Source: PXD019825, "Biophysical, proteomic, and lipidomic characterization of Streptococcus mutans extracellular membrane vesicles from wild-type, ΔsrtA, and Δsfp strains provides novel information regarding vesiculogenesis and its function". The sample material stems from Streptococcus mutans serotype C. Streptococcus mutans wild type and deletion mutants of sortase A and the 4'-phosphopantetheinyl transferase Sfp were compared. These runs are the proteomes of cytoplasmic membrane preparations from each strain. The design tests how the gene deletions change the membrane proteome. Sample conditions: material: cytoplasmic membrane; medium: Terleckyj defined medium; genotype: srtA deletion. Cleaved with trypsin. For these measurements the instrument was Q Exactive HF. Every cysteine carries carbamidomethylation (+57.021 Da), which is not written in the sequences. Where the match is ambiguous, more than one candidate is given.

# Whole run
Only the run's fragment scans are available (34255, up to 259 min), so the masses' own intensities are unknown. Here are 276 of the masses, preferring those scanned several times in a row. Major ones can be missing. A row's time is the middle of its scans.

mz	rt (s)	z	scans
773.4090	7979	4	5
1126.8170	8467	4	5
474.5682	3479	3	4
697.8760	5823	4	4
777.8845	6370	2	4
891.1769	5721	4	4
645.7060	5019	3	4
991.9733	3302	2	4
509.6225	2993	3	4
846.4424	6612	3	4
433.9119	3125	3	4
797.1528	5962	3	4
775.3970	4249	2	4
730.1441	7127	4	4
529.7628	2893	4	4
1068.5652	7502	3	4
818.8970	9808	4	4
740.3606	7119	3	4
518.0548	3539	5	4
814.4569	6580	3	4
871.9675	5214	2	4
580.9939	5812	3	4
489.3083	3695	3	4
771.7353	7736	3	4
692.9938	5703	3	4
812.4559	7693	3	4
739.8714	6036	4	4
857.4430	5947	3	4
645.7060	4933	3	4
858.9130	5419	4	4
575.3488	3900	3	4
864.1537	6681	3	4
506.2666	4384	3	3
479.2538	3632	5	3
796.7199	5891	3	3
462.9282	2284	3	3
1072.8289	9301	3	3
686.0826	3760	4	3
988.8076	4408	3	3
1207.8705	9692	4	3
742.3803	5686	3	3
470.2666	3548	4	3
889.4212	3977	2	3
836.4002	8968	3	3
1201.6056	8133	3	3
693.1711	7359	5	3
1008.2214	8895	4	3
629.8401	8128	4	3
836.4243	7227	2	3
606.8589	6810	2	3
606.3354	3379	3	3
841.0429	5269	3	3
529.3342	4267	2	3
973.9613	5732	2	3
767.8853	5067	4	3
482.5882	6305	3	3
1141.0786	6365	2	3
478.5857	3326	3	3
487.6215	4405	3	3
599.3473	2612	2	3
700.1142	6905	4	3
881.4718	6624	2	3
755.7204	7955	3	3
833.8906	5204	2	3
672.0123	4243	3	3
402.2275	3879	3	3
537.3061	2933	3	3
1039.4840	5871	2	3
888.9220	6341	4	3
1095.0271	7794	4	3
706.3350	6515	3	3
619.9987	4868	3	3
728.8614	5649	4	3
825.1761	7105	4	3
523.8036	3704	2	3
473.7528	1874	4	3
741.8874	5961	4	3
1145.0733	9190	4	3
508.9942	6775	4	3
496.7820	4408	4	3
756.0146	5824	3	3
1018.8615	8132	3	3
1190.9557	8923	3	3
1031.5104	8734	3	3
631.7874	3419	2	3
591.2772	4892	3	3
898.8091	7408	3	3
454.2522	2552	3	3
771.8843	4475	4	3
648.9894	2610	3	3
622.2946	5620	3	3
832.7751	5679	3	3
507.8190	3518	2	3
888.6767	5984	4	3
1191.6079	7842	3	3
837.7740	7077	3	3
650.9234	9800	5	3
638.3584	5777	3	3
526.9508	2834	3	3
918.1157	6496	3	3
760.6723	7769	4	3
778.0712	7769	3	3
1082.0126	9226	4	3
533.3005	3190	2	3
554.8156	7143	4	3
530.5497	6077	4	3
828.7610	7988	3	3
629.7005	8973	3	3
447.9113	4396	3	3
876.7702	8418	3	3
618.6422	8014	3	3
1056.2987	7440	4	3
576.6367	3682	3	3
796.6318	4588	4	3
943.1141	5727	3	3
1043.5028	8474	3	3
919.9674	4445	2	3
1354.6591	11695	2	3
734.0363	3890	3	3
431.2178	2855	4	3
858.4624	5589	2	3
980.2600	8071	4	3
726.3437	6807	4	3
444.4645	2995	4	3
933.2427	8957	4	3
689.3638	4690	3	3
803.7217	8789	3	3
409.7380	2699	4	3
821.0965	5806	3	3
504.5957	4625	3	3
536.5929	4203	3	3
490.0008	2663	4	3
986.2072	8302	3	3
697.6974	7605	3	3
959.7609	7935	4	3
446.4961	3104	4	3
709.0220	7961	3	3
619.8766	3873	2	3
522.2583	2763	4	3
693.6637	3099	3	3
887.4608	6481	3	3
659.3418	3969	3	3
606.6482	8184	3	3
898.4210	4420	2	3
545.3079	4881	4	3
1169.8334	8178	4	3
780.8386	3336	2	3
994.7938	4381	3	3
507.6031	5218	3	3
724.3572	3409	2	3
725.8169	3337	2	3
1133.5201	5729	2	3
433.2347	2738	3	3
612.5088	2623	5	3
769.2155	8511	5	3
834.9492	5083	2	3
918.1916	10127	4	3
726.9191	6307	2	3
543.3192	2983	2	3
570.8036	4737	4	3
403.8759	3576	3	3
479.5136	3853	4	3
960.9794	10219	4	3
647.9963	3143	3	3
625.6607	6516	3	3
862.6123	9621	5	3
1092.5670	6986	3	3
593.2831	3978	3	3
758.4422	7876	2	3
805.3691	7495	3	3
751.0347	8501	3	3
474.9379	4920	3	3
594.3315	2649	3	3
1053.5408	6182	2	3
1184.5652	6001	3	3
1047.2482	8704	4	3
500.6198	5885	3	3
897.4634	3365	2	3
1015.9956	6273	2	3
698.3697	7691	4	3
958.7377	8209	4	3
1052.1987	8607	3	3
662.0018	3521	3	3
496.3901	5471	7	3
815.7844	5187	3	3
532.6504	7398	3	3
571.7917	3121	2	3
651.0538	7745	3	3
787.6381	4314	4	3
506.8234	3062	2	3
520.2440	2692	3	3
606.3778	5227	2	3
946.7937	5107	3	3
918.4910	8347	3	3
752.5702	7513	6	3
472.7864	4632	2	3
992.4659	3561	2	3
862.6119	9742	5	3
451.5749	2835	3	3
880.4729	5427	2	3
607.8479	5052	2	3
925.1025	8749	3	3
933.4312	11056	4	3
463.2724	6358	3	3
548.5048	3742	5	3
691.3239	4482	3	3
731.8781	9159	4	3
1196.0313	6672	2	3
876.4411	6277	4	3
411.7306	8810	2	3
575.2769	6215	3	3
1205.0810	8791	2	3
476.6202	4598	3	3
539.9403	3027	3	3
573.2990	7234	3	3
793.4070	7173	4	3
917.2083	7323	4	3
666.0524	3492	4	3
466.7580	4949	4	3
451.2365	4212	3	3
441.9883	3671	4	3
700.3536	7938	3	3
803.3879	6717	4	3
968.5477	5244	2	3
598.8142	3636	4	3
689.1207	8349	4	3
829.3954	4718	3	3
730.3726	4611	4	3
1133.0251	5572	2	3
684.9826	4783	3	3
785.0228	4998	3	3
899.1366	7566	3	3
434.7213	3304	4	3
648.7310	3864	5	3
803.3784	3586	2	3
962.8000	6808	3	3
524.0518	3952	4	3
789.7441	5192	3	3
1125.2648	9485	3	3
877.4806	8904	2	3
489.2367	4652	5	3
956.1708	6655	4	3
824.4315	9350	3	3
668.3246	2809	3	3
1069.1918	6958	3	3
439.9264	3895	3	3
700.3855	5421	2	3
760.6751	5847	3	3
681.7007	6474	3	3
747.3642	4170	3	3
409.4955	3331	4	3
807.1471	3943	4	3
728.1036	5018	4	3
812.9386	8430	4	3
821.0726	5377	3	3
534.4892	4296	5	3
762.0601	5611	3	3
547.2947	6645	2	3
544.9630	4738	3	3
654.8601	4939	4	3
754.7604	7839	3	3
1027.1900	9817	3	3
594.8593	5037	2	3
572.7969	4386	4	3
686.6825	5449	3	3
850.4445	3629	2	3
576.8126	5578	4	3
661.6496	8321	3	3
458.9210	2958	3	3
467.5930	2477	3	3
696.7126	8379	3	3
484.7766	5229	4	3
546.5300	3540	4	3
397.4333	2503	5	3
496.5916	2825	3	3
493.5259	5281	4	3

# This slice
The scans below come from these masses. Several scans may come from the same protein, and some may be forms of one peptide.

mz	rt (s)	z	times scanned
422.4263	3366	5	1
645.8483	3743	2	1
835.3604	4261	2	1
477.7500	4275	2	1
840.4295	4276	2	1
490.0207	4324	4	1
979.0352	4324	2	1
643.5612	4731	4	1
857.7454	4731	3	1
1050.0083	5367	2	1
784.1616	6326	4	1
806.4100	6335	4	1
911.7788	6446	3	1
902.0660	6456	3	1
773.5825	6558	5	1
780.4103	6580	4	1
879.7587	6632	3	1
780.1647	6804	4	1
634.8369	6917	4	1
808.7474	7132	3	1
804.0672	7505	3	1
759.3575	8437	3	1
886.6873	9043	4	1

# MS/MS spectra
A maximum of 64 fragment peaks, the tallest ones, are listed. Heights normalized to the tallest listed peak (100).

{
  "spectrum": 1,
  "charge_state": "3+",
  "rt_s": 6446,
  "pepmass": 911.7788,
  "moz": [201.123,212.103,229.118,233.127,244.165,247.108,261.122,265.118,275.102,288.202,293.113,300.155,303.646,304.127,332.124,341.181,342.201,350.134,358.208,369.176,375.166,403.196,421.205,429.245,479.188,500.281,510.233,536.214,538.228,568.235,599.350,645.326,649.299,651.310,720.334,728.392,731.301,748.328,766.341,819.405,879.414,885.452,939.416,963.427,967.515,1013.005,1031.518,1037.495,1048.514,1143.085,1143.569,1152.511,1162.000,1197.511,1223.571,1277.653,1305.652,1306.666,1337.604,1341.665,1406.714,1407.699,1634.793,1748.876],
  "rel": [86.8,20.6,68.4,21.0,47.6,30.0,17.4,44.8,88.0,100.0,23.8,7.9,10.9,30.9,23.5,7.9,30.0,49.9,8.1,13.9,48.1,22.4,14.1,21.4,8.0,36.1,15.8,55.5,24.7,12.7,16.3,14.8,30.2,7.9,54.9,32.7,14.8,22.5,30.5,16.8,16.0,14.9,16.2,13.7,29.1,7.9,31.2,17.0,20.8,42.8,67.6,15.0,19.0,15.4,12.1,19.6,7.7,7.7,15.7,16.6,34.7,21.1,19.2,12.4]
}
First choice: EYGVPYNYLDITEKYDELVANPK [99%]
Source protein: Ribonucleoside-diphosphate reductase (SMU_668c, Q8DV42)
Fragment ions: 244.17 y2 | 358.21 y3 | 429.25 y4 | 1406.71 y12 | 1013.01 y17^2+ | 293.11 b2 | 350.13 b3 | 341.18 y3-NH3 | 275.10 b2-H2O | 332.12 b3-H2O | 1197.51 b10-NH3 | 265.12 a2 | 375.17 int(PYN) | 403.20 int(EKY-H2O) | 421.21 int(EKY) | 538.23 int(PYNY) | 651.31 int(PYNYL) | 766.34 int(PYNYLD)
Probable co-eluting peptide: DIIADSIEAAM[Oxidation]GGHNADAFVAIGGCDK (3+), giving 229.12 b2 | 342.20 b3 | 479.19 y4 | 536.21 y5 | 649.30 y6 | 720.33 y7 | 819.41 y8 | 1223.57 y12 | 1337.60 y13

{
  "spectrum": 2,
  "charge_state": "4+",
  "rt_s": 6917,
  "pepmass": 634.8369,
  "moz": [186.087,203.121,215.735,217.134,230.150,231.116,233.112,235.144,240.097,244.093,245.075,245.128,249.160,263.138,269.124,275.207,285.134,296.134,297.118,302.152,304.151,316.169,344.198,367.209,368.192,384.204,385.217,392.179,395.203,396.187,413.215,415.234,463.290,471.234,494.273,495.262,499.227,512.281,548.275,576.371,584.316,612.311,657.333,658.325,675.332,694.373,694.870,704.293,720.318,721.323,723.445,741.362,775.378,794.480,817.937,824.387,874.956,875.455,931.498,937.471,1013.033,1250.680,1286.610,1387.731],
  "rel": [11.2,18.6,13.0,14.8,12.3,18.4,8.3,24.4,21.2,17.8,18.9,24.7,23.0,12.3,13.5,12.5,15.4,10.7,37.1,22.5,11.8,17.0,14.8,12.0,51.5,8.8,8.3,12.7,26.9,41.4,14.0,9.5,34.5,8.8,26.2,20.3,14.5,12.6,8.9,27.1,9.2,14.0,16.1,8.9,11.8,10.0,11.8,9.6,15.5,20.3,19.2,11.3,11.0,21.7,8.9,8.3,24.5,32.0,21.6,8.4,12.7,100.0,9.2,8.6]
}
First choice: QGAGVVYLDVFHPDIMAFLSTKK [99%]
Source protein: Ribonucleoside-diphosphate reductase (SMU_668c, Q8DV42)
Fragment ions: 275.21 y2 | 463.29 y4 | 576.37 y5 | 723.45 y6 | 794.48 y7 | 385.22 y10^3+ | 1250.68 y11 | 1387.73 y12 | 694.37 y12^2+ | 874.96 y15^2+ | 931.50 y16^2+ | 1013.03 y17^2+ | 186.09 b2 | 413.22 b5 | 512.28 b6 | 240.10 b3-NH3 | 296.13 b4-H2O | 297.12 b4-NH3 | 395.20 b5-H2O | 396.19 b5-NH3 | 494.27 b6-H2O | 495.26 b6-NH3 | 657.33 b7-H2O | 658.33 b7-NH3 | 741.36 b14-NH3^2+ | 230.15 int(TK) | 235.14 int(VY-CO) | 263.14 int(VY) | 285.13 int(FH) | 316.17 int(IMA) | 384.20 int(VFH) | 392.18 int(YLD) | 499.23 int(DVFH) | 694.87 y12^2+ isotope | 875.46 y15^2+ isotope

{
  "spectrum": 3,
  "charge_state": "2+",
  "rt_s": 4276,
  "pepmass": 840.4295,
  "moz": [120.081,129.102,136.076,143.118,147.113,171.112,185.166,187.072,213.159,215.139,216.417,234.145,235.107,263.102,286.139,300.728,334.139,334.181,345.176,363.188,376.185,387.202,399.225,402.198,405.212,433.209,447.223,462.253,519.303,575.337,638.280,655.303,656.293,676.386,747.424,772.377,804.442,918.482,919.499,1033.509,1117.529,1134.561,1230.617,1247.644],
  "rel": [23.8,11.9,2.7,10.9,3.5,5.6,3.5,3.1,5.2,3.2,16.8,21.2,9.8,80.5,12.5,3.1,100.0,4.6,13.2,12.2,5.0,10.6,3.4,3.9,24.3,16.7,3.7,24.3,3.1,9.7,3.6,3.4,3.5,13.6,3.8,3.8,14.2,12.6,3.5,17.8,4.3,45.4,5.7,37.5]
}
First choice: FDAVLTDNGATIVESK [99%]
Source protein: Small ribosomal subunit protein bS6 (rpsF, Q8DSD7)
Fragment ions: 147.11 y1 | 234.15 y2 | 363.19 y3 | 462.25 y4 | 575.34 y5 | 676.39 y6 | 747.42 y7 | 804.44 y8 | 918.48 y9 | 1033.51 y10 | 1134.56 y11 | 1247.64 y12 | 263.10 b2 | 334.14 b3 | 433.21 b4 | 129.10 y1-H2O | 345.18 y3-H2O | 1117.53 y11-NH3 | 1230.62 y12-NH3 | 235.11 a2 | 405.21 a4 | 143.12 int(AV-CO) | 171.11 int(AV) | 185.17 int(VL-CO) | 187.07 int(DA) | 213.16 int(VL) | 215.14 int(LT) | 286.14 int(DAV) | 399.23 int(DAVL) | 120.08 imm(F)

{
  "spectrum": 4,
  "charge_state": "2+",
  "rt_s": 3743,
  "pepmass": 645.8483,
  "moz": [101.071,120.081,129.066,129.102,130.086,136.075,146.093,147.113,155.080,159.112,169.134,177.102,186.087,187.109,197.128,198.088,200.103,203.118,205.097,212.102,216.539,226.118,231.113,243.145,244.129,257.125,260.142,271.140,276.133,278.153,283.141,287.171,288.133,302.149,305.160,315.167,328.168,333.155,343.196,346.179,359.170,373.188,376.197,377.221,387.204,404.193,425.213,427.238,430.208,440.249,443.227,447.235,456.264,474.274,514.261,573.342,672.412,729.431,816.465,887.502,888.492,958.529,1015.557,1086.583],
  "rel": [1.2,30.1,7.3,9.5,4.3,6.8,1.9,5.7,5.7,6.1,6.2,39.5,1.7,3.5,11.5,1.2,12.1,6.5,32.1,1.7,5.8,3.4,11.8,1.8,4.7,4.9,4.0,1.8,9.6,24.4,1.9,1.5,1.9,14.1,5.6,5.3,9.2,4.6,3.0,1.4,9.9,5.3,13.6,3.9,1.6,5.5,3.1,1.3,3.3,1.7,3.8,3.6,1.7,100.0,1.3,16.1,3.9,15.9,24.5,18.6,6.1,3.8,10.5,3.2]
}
First choice: GFAGAASGVVPVMK [99%]
Source protein: Ribonucleoside-diphosphate reductase (SMU_668c, Q8DV42)
Fragment ions: 147.11 y1 | 278.15 y2 | 377.22 y3 | 474.27 y4 | 573.34 y5 | 672.41 y6 | 729.43 y7 | 816.47 y8 | 887.50 y9 | 958.53 y10 | 1015.56 y11 | 205.10 b2 | 276.13 b3 | 333.16 b4 | 404.19 b5 | 129.10 y1-H2O | 130.09 y1-NH3 | 260.14 y2-H2O | 456.26 y4-H2O | 177.10 a2 | 305.16 a4 | 376.20 a5 | 101.07 int(AG-CO) | 129.07 int(AG) | 169.13 int(VP-CO) | 197.13 int(VP) | 200.10 int(AGA) | 226.12 int(SGV-H2O) | 244.13 int(SGV) | 271.14 int(AGAA) | 315.17 int(ASGV) | 328.17 int(PVM) | 343.20 int(SGVV) | 427.24 int(VPVM) | 120.08 imm(F)

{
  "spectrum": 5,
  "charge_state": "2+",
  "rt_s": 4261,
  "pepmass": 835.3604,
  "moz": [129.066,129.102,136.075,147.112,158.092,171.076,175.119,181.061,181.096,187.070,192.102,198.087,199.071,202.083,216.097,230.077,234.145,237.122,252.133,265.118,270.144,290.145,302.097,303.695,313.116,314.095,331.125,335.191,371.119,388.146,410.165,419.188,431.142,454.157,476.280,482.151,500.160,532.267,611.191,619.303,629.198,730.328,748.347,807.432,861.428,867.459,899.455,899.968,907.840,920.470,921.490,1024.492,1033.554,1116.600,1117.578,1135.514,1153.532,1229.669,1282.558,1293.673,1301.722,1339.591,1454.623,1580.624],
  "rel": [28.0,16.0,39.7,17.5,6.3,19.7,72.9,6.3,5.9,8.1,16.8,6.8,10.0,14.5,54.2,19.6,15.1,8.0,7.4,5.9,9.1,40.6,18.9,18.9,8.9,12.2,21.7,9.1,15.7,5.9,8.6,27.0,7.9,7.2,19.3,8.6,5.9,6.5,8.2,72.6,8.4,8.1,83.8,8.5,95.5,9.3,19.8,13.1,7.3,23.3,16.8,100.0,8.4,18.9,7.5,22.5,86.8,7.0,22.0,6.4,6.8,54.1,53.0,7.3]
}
First choice: TNDGEEYLESIEDR [98%]
Source protein: Ribonucleoside-diphosphate reductase (SMU_668c, Q8DV42)
Fragment ions: 175.12 y1 | 290.15 y2 | 419.19 y3 | 532.27 y4 | 619.30 y5 | 748.35 y6 | 861.43 y7 | 1024.49 y8 | 1153.53 y9 | 1339.59 y11 | 1454.62 y12 | 216.10 b2 | 331.13 b3 | 388.15 b4 | 158.09 y1-NH3 | 730.33 y6-H2O | 1135.51 y9-H2O | 198.09 b2-H2O | 199.07 b2-NH3 | 313.12 b3-H2O | 314.10 b3-NH3 | 371.12 b4-NH3 | 500.16 b5-NH3 | 629.20 b6-NH3 | 187.07 int(GE) | 202.08 int(ND-CO) | 230.08 int(ND) | 302.10 int(DGE) | 431.14 int(DGEE) | 136.08 imm(Y)

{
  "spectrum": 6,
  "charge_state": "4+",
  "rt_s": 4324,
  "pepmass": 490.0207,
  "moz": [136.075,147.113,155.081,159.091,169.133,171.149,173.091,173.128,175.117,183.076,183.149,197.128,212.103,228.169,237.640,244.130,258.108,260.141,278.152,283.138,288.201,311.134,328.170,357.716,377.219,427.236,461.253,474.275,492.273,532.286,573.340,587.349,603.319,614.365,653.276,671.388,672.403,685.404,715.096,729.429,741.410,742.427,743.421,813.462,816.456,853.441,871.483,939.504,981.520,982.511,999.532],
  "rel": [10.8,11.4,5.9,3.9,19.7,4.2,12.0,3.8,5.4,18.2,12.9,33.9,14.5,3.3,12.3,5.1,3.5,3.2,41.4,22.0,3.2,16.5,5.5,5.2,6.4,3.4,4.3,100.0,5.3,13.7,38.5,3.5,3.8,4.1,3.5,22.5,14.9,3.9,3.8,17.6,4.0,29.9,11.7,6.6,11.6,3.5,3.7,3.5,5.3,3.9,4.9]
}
Relative to scan 4, the neutral mass is about 666.37 Da heavier. Shared peaks include scan 4's y1, y2, y3, y4, y5, y6, y7 and y8. Moved by the same mass: scan 4's b4 to 999.53 (b11 here).
First choice: EAGAPIKGFAGAASGVVPVMK [99%]
Source protein: Ribonucleoside-diphosphate reductase (SMU_668c, Q8DV42)
Fragment ions: 147.11 y1 | 278.15 y2 | 377.22 y3 | 474.28 y4 | 237.64 y4^2+ | 573.34 y5 | 672.40 y6 | 729.43 y7 | 816.46 y8 | 258.11 b3 | 999.53 b11 | 260.14 y2-H2O | 183.08 b2-H2O | 311.13 b4-H2O | 853.44 b9-H2O | 427.24 b9-H2O^2+ | 981.52 b11-H2O | 982.51 b11-NH3 | 173.09 a2 | 169.13 int(VP-CO) | 197.13 int(VP) | 244.13 int(SGV) | 328.17 int(PVM) | 614.37 int(PIKGFA)

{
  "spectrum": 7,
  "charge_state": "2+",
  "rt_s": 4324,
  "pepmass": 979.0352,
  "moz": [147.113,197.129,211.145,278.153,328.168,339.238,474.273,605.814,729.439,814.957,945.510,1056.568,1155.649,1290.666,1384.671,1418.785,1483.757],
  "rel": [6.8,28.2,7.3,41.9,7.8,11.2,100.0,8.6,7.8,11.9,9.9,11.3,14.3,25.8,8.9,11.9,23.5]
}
The same neutral mass as scan 6, in a different charge state and at about the same time. Recurring here: scan 6's y1, y2, y4 and y7.
First choice: EAGAPIKGFAGAASGVVPVMK [90%]
Source protein: Ribonucleoside-diphosphate reductase (SMU_668c, Q8DV42)
Fragment ions: 147.11 y1 | 278.15 y2 | 474.27 y4 | 729.44 y7 | 1290.67 y14 | 1418.79 y15 | 814.96 y17^2+ | 605.81 b14-H2O^2+ | 197.13 int(VP) | 211.15 int(PI) | 328.17 int(PVM) | 339.24 int(PIK)

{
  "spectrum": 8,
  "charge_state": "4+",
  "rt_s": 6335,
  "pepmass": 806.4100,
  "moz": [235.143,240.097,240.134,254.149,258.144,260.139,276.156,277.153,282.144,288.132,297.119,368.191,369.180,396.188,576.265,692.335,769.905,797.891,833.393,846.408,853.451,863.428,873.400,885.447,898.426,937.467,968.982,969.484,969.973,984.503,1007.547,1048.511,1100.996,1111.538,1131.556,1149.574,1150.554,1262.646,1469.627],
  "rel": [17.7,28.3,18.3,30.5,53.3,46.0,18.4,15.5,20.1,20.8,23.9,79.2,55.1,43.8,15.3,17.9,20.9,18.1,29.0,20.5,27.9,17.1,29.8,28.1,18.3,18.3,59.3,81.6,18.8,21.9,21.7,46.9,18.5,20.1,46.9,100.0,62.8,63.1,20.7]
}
First choice: QGAGVVYLDVFHPDIMAFLSTKKENADEK [90%]
Source protein: Ribonucleoside-diphosphate reductase (SMU_668c, Q8DV42)
Fragment ions: 276.16 y2 | 576.27 y5 | 833.39 y7 | 1262.65 y11 | 968.98 y17^2+ | 937.47 y24^3+ | 1149.57 b11 | 1131.56 b21^2+ | 258.14 y2-H2O | 240.10 b3-NH3 | 297.12 b4-NH3 | 396.19 b5-NH3 | 885.45 b9-H2O | 984.50 b10-H2O | 797.89 b15-NH3^2+ | 898.43 b17-H2O^2+ | 277.15 int(YL) | 969.48 y17^2+ isotope

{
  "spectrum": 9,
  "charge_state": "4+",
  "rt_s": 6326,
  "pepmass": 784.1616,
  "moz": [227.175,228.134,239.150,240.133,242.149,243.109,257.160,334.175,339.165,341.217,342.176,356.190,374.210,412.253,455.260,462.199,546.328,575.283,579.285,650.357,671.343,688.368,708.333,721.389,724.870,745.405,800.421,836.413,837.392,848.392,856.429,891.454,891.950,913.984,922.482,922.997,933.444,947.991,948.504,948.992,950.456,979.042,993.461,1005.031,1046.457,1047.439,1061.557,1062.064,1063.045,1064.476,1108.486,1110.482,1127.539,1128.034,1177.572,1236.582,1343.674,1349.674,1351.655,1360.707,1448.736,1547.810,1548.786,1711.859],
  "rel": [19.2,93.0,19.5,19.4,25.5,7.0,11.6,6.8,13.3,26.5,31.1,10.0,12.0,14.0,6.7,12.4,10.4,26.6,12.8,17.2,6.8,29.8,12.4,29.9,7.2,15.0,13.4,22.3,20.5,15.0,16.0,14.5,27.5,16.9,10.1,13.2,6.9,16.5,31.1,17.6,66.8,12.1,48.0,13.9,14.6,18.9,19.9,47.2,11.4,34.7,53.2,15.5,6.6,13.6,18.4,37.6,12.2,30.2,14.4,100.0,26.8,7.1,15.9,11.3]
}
First choice: IIM[Oxidation]SNLCSEILQVQKPSLINDAQEFVK [99%]
Source protein: Ribonucleoside-diphosphate reductase (SMU_668c, Q8DV42)
Fragment ions: 650.36 y5 | 721.39 y6 | 836.41 y7 | 950.46 y8 | 1360.71 y12 | 922.48 y16^2+ | 979.04 y17^2+ | 227.18 b2 | 374.21 b3 | 575.28 b5 | 688.37 b6 | 848.39 b7 | 1064.48 b9 | 1177.57 b10 | 933.44 y8-NH3 | 1343.67 y12-NH3 | 800.42 y14-NH3^2+ | 913.98 y16-NH3^2+ | 671.34 b6-NH3 | 1046.46 b9-H2O | 1047.44 b9-NH3 | 341.22 int(LQV) | 356.19 int(QVQ) | 462.20 int(IM[Oxidation]SN)
Probable co-eluting peptide: VQNLLAYVVLKDGVEEQFER (3+), giving 228.13 b2 | 342.18 b3 | 455.26 b4 | 579.29 y4 | 708.33 y5 | 993.46 y8 | 1108.49 y9 | 1236.58 y10 | 1349.67 y11 | 1448.74 y12 | 1547.81 y13

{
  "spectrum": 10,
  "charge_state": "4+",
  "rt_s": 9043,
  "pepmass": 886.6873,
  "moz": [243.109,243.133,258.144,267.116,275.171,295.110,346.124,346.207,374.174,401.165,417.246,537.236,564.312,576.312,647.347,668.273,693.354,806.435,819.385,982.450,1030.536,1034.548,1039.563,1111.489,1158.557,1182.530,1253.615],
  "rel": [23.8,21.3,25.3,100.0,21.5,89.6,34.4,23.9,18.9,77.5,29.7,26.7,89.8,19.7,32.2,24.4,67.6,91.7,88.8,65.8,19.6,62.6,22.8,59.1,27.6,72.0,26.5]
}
First choice: MYIEMIDETNQVSEEIKNQTLDILEFAAQK [90%]
Source protein: Endoribonuclease YbeY (ybeY, Q8DSY7)
Fragment ions: 275.17 y2 | 346.21 y3 | 417.25 y4 | 564.31 y5 | 693.35 y6 | 806.44 y7 | 1034.55 y9 | 295.11 b2 | 537.24 b4 | 668.27 b5 | 258.14 y2-NH3 | 1030.54 y18-NH3^2+ | 267.12 a2 | 243.11 int(NQ) | 243.13 int(IE) | 346.12 int(DET) | 374.17 int(IEM)

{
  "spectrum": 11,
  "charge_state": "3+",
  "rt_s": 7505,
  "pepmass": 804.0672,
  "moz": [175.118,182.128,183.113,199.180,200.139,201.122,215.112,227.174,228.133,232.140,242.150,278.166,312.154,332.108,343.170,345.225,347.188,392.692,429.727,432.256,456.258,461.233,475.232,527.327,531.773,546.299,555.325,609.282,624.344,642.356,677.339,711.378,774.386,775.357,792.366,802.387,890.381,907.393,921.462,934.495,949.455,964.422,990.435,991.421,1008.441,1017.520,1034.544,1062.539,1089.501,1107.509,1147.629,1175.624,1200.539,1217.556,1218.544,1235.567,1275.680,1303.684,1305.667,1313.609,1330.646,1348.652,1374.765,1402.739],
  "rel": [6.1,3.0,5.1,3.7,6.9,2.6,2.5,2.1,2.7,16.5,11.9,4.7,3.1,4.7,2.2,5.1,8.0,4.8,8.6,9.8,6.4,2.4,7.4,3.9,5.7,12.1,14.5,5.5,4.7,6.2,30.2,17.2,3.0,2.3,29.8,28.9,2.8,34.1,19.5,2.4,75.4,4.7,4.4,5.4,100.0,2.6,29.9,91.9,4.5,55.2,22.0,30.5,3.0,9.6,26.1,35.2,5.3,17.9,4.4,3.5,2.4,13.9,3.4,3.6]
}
First choice: RGELVSCFLIQVTDDMNSIGR [99%]
Source protein: Ribonucleoside-diphosphate reductase (SMU_668c, Q8DV42)
Fragment ions: 175.12 y1 | 232.14 y2 | 345.23 y3 | 432.26 y4 | 546.30 y5 | 677.34 y6 | 792.37 y7 | 907.39 y8 | 1008.44 y9 | 1107.51 y10 | 1235.57 y11 | 1348.65 y12 | 343.17 b3 | 456.26 b4 | 555.33 b5 | 278.17 b5^2+ | 642.36 b6 | 802.39 b7 | 949.46 b8 | 475.23 b8^2+ | 1062.54 b9 | 531.77 b9^2+ | 1175.62 b10 | 1303.68 b11 | 1402.74 b12 | 215.11 y2-NH3 | 990.44 y9-H2O | 991.42 y9-NH3 | 1089.50 y10-H2O | 1217.56 y11-H2O | 1218.54 y11-NH3 | 609.28 y11-H2O^2+ | 1330.65 y12-H2O | 624.34 b6-H2O | 392.69 b7-H2O^2+ | 527.33 a5 | 921.46 a8 | 1034.54 a9 | 1147.63 a10 | 1275.68 a11 | 183.11 int(VT-H2O) | 199.18 int(LI-CO) | 200.14 int(QV-CO) | 201.12 int(VT) | 227.17 int(LI) | 228.13 int(QV) | 242.15 int(IQ) | 332.11 int(TDD)

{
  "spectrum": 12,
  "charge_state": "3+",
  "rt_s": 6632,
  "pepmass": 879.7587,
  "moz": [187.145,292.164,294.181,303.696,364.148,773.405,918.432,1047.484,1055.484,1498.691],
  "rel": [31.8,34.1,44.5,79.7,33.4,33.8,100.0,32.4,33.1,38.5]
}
First choice: YKSEFIEQLSQDLHAYDFQFK with an M+1 precursor [85%]
Source protein: Ribonucleoside-diphosphate reductase (SMU_668c, Q8DV42)
Fragment ions: 294.18 y2 | 918.43 y7 | 1055.48 y8 | 1498.69 y12 | 292.16 b2 | 364.15 int(SEF)

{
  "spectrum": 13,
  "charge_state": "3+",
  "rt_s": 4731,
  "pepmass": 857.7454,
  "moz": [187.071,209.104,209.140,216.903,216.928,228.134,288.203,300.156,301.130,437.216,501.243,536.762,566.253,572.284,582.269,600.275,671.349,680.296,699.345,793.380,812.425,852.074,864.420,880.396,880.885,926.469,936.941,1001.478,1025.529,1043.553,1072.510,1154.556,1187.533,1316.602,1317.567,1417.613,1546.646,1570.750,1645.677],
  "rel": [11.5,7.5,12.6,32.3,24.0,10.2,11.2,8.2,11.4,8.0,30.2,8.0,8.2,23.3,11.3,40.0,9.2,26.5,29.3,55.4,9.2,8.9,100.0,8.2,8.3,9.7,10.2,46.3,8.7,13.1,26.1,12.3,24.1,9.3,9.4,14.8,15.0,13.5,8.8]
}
First choice: EGLYHVINVETEDAHALNEFDR [99%]
Source protein: Small ribosomal subunit protein bS6 (rpsF, Q8DSD7)
Fragment ions: 437.22 y3 | 566.25 y4 | 680.30 y5 | 793.38 y6 | 864.42 y7 | 1001.48 y8 | 501.24 y8^2+ | 1072.51 y9 | 536.76 y9^2+ | 1187.53 y10 | 1316.60 y11 | 1417.61 y12 | 880.40 y15^2+ | 936.94 y16^2+ | 187.07 b2 | 300.16 b3 | 600.28 b5 | 699.35 b6 | 812.43 b7 | 926.47 b8 | 1025.53 b9 | 1570.75 b14 | 582.27 b5-H2O | 572.28 a5 | 671.35 a6 | 852.07 precursor-NH3^3+ | 209.10 int(AH) | 228.13 int(IN) | 301.13 int(YH)

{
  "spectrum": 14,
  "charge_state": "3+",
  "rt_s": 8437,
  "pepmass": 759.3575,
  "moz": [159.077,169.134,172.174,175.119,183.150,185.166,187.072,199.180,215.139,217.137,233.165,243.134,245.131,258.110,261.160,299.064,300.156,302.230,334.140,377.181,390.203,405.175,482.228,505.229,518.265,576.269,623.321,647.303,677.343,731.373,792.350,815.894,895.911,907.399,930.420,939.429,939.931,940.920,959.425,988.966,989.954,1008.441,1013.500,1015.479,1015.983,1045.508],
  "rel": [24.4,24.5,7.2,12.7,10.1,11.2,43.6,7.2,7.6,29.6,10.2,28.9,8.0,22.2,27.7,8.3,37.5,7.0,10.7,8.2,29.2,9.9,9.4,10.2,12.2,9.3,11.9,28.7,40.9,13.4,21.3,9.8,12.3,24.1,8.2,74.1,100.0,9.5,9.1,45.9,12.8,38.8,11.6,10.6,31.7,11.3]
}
First choice: unassigned

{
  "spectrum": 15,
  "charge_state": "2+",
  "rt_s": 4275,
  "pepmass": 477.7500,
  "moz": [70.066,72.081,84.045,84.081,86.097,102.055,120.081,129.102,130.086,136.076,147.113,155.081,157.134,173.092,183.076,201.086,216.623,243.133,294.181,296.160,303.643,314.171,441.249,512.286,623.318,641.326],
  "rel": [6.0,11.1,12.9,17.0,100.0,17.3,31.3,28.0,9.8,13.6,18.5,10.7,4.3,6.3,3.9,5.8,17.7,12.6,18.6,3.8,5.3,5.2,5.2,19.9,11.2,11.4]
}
First choice: EALEAFFK [99%]
Source protein: Ribonucleoside-diphosphate reductase (SMU_668c, Q8DV42)
Fragment ions: 147.11 y1 | 294.18 y2 | 441.25 y3 | 512.29 y4 | 641.33 y5 | 201.09 b2 | 314.17 b3 | 129.10 y1-H2O | 130.09 y1-NH3 | 623.32 y5-H2O | 183.08 b2-H2O | 296.16 b3-H2O | 102.06 a1 | 173.09 a2 | 243.13 int(LE) | 84.05 imm(E-H2O) | 84.08 imm(K-NH3) | 86.10 imm(L/I) | 120.08 imm(F)

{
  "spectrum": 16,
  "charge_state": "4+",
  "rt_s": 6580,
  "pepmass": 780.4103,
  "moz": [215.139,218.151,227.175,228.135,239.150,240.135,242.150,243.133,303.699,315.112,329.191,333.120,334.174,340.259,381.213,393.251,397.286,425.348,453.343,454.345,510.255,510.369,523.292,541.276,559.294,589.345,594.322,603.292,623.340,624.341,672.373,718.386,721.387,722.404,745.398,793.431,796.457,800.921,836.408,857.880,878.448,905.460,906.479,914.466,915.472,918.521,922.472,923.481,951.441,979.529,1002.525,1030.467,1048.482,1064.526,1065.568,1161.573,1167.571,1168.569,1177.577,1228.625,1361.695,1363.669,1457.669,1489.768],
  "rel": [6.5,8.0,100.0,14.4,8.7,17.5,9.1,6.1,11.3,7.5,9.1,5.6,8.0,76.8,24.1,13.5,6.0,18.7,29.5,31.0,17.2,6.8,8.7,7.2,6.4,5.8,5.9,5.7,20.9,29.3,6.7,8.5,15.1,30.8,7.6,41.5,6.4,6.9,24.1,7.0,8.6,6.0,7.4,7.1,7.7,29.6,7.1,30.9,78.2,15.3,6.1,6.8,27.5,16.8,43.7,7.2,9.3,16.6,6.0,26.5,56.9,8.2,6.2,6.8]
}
Relative to scan 9, this peptide measures about 15.01 Da lighter. The peaks in common include that scan's b2, y6 and y7.
First choice: IIMSNLCSEILQVQKPSLIN[Deamidated]DAQEFVK [99%]
Source protein: Ribonucleoside-diphosphate reductase (SMU_668c, Q8DV42)
Fragment ions: 393.25 y3 | 721.39 y6 | 836.41 y7 | 951.44 y8 | 1064.53 y9 | 1361.70 y12 | 1489.77 y13 | 745.40 y13^2+ | 979.53 y17^2+ | 1002.53 y26^3+ | 227.18 b2 | 559.29 b5 | 672.37 b6 | 1048.48 b9 | 1161.57 b10 | 1363.67 b24^2+ | 800.92 y14-NH3^2+ | 914.47 y16-NH3^2+ | 541.28 b5-H2O | 1030.47 b9-H2O | 315.11 int(MSN-H2O) | 333.12 int(MSN)

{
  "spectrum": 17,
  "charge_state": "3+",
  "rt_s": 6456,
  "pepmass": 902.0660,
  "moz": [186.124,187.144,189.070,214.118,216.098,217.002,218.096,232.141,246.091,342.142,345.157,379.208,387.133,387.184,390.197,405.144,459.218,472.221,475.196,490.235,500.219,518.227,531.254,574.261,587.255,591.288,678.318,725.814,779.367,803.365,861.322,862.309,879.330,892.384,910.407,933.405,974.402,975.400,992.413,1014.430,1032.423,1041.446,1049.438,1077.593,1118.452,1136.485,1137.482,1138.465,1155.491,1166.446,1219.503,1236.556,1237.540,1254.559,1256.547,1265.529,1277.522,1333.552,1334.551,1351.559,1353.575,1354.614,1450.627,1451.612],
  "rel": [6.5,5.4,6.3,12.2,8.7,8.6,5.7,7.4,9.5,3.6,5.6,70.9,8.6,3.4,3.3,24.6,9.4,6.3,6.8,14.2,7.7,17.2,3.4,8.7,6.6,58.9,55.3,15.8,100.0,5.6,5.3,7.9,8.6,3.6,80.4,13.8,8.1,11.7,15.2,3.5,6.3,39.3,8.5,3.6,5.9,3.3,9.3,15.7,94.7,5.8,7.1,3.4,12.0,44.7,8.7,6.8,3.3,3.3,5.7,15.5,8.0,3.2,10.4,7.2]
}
First choice: MGTDISCNLGSTNVVNMMTSPDFGR [99%]
Source protein: Ribonucleoside-diphosphate reductase (SMU_668c, Q8DV42)
Fragment ions: 232.14 y2 | 379.21 y3 | 591.29 y5 | 678.32 y6 | 779.37 y7 | 910.41 y8 | 1041.45 y9 | 1155.49 y10 | 1254.56 y11 | 189.07 b2 | 405.14 b4 | 518.23 b5 | 879.33 b8 | 992.41 b9 | 1049.44 b10 | 1351.56 b13 | 1450.63 b14 | 574.26 y5-NH3 | 1137.48 y10-H2O | 1138.47 y10-NH3 | 1236.56 y11-H2O | 387.13 b4-H2O | 500.22 b5-H2O | 861.32 b8-H2O | 862.31 b8-NH3 | 974.40 b9-H2O | 1118.45 b11-H2O | 1219.50 b12-H2O | 1333.55 b13-H2O | 490.24 a5 | 186.12 int(NV-CO) | 214.12 int(NV) | 216.10 int(TN) | 218.10 int(NM-CO) | 246.09 int(NM) | 345.16 int(VNM) | 387.18 int(GTDI) | 475.20 int(ISCN)

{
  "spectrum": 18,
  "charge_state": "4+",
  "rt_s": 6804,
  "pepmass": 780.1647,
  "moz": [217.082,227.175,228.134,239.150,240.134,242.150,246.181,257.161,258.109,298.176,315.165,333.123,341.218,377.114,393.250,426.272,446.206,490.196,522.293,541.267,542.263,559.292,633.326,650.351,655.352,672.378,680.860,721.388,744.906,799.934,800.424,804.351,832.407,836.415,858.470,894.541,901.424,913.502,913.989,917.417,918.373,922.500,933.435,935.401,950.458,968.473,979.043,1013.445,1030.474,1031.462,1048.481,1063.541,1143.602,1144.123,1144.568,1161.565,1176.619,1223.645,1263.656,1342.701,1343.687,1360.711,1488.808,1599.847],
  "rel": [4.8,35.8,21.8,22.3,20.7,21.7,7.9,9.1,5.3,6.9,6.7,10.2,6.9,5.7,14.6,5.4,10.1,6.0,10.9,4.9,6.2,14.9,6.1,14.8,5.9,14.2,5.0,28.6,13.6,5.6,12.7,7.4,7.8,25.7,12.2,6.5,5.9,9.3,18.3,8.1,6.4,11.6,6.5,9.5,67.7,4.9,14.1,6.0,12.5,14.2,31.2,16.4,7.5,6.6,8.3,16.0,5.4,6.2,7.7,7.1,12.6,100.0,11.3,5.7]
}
Against scan 16, this peptide measures about 0.98 Da lighter. Recurring here: scan 16's b2, b5, b6, b9, b10, y3, y6 and y7. Moved by the same mass, divided by the ion's charge: scan 16's y8 to 950.46, y9 to 1063.54, y12 to 1360.71, y13 to 1488.81, y13^2+ to 744.91.
First choice: IIMSNLCSEILQVQKPSLINDAQEFVK [99%]
Source protein: Ribonucleoside-diphosphate reductase (SMU_668c, Q8DV42)
Fragment ions: 246.18 y2 | 393.25 y3 | 522.29 y4 | 650.35 y5 | 721.39 y6 | 836.42 y7 | 950.46 y8 | 1063.54 y9 | 1176.62 y10 | 1263.66 y11 | 1360.71 y12 | 680.86 y12^2+ | 1488.81 y13 | 744.91 y13^2+ | 858.47 y15^2+ | 922.50 y16^2+ | 979.04 y17^2+ | 1223.65 y21^2+ | 227.18 b2 | 559.29 b5 | 672.38 b6 | 832.41 b7 | 1048.48 b9 | 1161.57 b10 | 633.33 y5-NH3 | 933.44 y8-NH3 | 1342.70 y12-H2O | 1343.69 y12-NH3 | 1599.85 y14-NH3 | 799.93 y14-H2O^2+ | 800.42 y14-NH3^2+ | 913.50 y16-H2O^2+ | 913.99 y16-NH3^2+ | 542.26 b5-NH3 | 655.35 b6-NH3 | 901.42 b8-H2O | 1030.47 b9-H2O | 1031.46 b9-NH3 | 217.08 int(SE) | 228.13 int(NL) | 242.15 int(LQ) | 257.16 int(QK) | 258.11 int(QE) | 298.18 int(PSL) | 315.17 int(SNL) | 333.12 int(MSN) | 341.22 int(LQV) | 377.11 int(CSE) | 426.27 int(KPSL) | 446.21 int(IMSN) | 490.20 int(LCSE)

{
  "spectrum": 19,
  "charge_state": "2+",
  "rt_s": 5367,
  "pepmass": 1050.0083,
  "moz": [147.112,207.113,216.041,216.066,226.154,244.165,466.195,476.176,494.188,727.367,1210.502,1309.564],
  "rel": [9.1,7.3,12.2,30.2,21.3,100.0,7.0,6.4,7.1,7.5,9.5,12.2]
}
First choice: YADGSYFDKYVTGQFIPK [90%]
Source protein: Ribonucleoside-diphosphate reductase (SMU_668c, Q8DV42)
Fragment ions: 147.11 y1 | 244.17 y2 | 494.19 b5 | 1210.50 b10 | 1309.56 b11 | 226.15 y2-H2O | 476.18 b5-H2O | 207.11 a2

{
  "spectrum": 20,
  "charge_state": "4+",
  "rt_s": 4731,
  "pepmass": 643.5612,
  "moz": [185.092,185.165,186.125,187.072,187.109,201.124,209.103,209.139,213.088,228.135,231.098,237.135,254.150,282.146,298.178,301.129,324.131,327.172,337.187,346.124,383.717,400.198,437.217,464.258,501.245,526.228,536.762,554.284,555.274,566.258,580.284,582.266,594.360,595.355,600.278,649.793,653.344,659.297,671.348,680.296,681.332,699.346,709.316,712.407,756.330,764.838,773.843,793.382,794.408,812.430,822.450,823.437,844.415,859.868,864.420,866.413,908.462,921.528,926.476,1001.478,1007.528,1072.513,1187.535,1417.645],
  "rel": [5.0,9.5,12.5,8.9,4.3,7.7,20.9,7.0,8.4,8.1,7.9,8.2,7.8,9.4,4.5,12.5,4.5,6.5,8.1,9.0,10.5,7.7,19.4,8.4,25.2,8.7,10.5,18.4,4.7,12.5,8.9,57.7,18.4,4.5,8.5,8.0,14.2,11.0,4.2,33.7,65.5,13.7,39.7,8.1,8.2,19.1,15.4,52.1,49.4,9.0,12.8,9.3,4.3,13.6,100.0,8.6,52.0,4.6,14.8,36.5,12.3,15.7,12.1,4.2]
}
Same neutral mass as scan 13, in a different charge state and at about the same time. The peaks in common include that scan's y5, y6, y7, y8, y8^2+, y9, y9^2+ and y10.
First choice: EGLYHVINVETEDAHALNEFDR [99%]
Source protein: Small ribosomal subunit protein bS6 (rpsF, Q8DSD7)
Fragment ions: 437.22 y3 | 566.26 y4 | 680.30 y5 | 793.38 y6 | 864.42 y7 | 1001.48 y8 | 501.25 y8^2+ | 1072.51 y9 | 536.76 y9^2+ | 1187.54 y10 | 1417.65 y12 | 709.32 y12^2+ | 773.84 y13^2+ | 187.07 b2 | 600.28 b5 | 699.35 b6 | 812.43 b7 | 926.48 b8 | 649.79 y11-H2O^2+ | 764.84 y13-H2O^2+ | 282.15 b3-H2O | 582.27 b5-H2O | 681.33 b6-H2O | 794.41 b7-H2O | 908.46 b8-H2O | 1007.53 b9-H2O | 671.35 a6 | 209.10 int(AH) | 209.14 int(HV-CO) | 213.09 int(ET-H2O) | 228.14 int(IN) | 231.10 int(ET) | 237.14 int(HV) | 301.13 int(YH) | 324.13 int(DAH) | 346.12 int(TED) | 400.20 int(YHV) | 464.26 int(HVIN)

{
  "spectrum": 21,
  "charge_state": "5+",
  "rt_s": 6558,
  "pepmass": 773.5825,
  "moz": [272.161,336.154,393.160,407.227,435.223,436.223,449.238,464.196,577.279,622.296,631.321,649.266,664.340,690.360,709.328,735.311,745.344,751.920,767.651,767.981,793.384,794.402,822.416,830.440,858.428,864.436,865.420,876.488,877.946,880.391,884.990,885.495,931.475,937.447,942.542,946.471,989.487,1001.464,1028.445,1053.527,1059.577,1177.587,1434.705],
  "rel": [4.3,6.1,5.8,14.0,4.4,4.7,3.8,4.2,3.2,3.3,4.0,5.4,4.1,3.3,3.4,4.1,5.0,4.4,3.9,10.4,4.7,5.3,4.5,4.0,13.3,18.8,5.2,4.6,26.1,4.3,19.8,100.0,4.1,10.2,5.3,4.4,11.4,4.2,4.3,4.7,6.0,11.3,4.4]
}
First choice: RLAYEIQDFREGLYHVINVETEDAHALNEFDR with an M+1 precursor [90%]
Source protein: Small ribosomal subunit protein bS6 (rpsF, Q8DSD7)
Fragment ions: 793.38 y6 | 864.44 y7 | 1001.46 y8 | 709.33 y12^2+ | 880.39 y15^2+ | 989.49 b8 | 877.95 b14^2+ | 946.47 b15^2+ | 631.32 b15^3+ | 664.34 b16^3+

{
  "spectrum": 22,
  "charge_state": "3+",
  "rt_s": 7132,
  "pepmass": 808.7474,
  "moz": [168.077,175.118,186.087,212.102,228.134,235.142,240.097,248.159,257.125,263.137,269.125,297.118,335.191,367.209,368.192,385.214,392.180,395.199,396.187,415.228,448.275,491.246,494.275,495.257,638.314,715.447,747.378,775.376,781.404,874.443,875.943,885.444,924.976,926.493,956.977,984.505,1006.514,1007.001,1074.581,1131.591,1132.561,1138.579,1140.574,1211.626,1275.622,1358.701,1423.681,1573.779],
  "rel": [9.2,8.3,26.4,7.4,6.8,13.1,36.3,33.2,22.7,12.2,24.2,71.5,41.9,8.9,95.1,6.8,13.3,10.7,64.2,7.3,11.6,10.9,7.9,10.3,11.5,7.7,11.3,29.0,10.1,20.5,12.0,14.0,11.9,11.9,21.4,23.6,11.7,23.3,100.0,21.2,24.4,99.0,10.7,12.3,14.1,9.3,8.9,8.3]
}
Compared with scan 2, this peptide measures about 112.10 Da lighter. Shared peaks include scan 2's b2. Shifted by that mass, divided by the ion's charge: that scan's y11 to 1138.58 (y10 here), y12 to 1275.62 (y11 here), y12^2+ to 638.31 (y11^2+ here), y17^2+ to 956.98 (y16^2+ here).
First choice: QGAGVVYLDVFHPDIM[Oxidation]AFLSTK [90%]
Source protein: Ribonucleoside-diphosphate reductase (SMU_668c, Q8DV42)
Fragment ions: 248.16 y2 | 335.19 y3 | 448.28 y4 | 926.49 y8 | 1138.58 y10 | 1275.62 y11 | 638.31 y11^2+ | 956.98 y16^2+ | 1006.51 y17^2+ | 186.09 b2 | 257.13 b3 | 1074.58 y10-CH4SO | 1358.70 y12-CH4SO | 924.98 y16-CH4SO^2+ | 168.08 b2-H2O | 240.10 b3-NH3 | 297.12 b4-NH3 | 395.20 b5-H2O | 396.19 b5-NH3 | 494.28 b6-H2O | 495.26 b6-NH3 | 885.44 b9-H2O | 984.51 b10-H2O | 1131.59 b11-H2O | 1132.56 b11-NH3 | 228.13 int(AGV) | 235.14 int(VY-CO) | 263.14 int(VY) | 392.18 int(YLD) | 491.25 int(VYLD)

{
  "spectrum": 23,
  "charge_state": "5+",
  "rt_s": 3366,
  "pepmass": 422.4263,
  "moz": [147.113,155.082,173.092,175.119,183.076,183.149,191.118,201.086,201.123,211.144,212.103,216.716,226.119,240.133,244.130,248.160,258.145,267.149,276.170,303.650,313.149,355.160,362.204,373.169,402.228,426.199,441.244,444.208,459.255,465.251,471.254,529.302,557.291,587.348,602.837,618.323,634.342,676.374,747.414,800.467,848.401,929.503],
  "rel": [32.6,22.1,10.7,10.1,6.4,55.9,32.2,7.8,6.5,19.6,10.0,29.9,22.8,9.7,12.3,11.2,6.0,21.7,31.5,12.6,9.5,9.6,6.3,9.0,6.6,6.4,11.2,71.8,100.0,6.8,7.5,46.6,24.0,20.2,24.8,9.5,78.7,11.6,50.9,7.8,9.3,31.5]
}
First choice: DKEALEAFFKENVKPNTK [99%]
Source protein: Ribonucleoside-diphosphate reductase (SMU_668c, Q8DV42)
Fragment ions: 147.11 y1 | 248.16 y2 | 362.20 y3 | 459.26 y4 | 587.35 y5 | 800.47 y7 | 929.50 y8 | 465.25 y8^2+ | 529.30 y9^2+ | 602.84 y10^2+ | 402.23 y10^3+ | 676.37 y11^2+ | 244.13 b2 | 373.17 b3 | 444.21 b4 | 557.29 b5 | 173.09 y3-NH3^2+ | 441.24 y4-H2O | 226.12 b2-H2O | 355.16 b3-H2O | 426.20 b4-H2O | 183.08 int(EA-H2O) | 201.09 int(EA) | 212.10 int(PN) | 240.13 int(KE-H2O) | 258.15 int(KE) | 276.17 int(FK) | 313.15 int(PNT) | 471.25 int(KENV)

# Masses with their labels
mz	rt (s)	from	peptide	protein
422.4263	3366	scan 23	DKEALEAFFKENVKPNTK	Ribonucleoside-diphosphate reductase (Q8DV42)
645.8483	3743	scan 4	GFAGAASGVVPVMK	Ribonucleoside-diphosphate reductase (Q8DV42)
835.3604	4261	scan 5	TNDGEEYLESIEDR	Ribonucleoside-diphosphate reductase (Q8DV42)
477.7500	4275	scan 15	EALEAFFK	Ribonucleoside-diphosphate reductase (Q8DV42)
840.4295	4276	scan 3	FDAVLTDNGATIVESK	rpsF
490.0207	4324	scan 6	EAGAPIKGFAGAASGVVPVMK	Ribonucleoside-diphosphate reductase (Q8DV42)
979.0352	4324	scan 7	EAGAPIKGFAGAASGVVPVMK	Ribonucleoside-diphosphate reductase (Q8DV42)
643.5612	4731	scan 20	EGLYHVINVETEDAHALNEFDR	rpsF
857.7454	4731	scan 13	EGLYHVINVETEDAHALNEFDR	rpsF
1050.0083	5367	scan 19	YADGSYFDKYVTGQFIPK	Ribonucleoside-diphosphate reductase (Q8DV42)
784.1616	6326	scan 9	IIM[Oxidation]SNLCSEILQVQKPSLINDAQEFVK	Ribonucleoside-diphosphate reductase (Q8DV42)
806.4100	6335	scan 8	QGAGVVYLDVFHPDIMAFLSTKKENADEK	Ribonucleoside-diphosphate reductase (Q8DV42)
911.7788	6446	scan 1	EYGVPYNYLDITEKYDELVANPK	Ribonucleoside-diphosphate reductase (Q8DV42)
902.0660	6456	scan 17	MGTDISCNLGSTNVVNMMTSPDFGR	Ribonucleoside-diphosphate reductase (Q8DV42)
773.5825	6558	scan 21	RLAYEIQDFREGLYHVINVETEDAHALNEFDR with an M+1 precursor	rpsF
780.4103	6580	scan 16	IIMSNLCSEILQVQKPSLIN[Deamidated]DAQEFVK	Ribonucleoside-diphosphate reductase (Q8DV42)
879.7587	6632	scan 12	YKSEFIEQLSQDLHAYDFQFK with an M+1 precursor	Ribonucleoside-diphosphate reductase (Q8DV42)
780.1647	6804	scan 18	IIMSNLCSEILQVQKPSLINDAQEFVK	Ribonucleoside-diphosphate reductase (Q8DV42)
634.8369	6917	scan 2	QGAGVVYLDVFHPDIMAFLSTKK	Ribonucleoside-diphosphate reductase (Q8DV42)
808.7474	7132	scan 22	QGAGVVYLDVFHPDIM[Oxidation]AFLSTK	Ribonucleoside-diphosphate reductase (Q8DV42)
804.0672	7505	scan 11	RGELVSCFLIQVTDDMNSIGR	Ribonucleoside-diphosphate reductase (Q8DV42)
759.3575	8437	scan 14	no label	-
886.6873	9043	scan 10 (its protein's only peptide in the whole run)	MYIEMIDETNQVSEEIKNQTLDILEFAAQK	ybeY (rests on one peptide)

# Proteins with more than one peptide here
- Scans 1, 2, 4, 5, 6, 7, 8, 9, 11, 12, 15, 16, 17, 18, 19, 22 and 23: 14 peptides of Ribonucleoside-diphosphate reductase (SMU_668c, Q8DV42). These scans cover residues 31-48, 74-94, 110-123, 166-186, 210-230, 246-274, 311-333, 376-427 and 522-539 of its 719 residues.
- Scans 3, 13, 20 and 21: 3 peptides of Small ribosomal subunit protein bS6 (rpsF, Q8DSD7). These scans cover residues 26-41 and 47-78 of its 96 residues.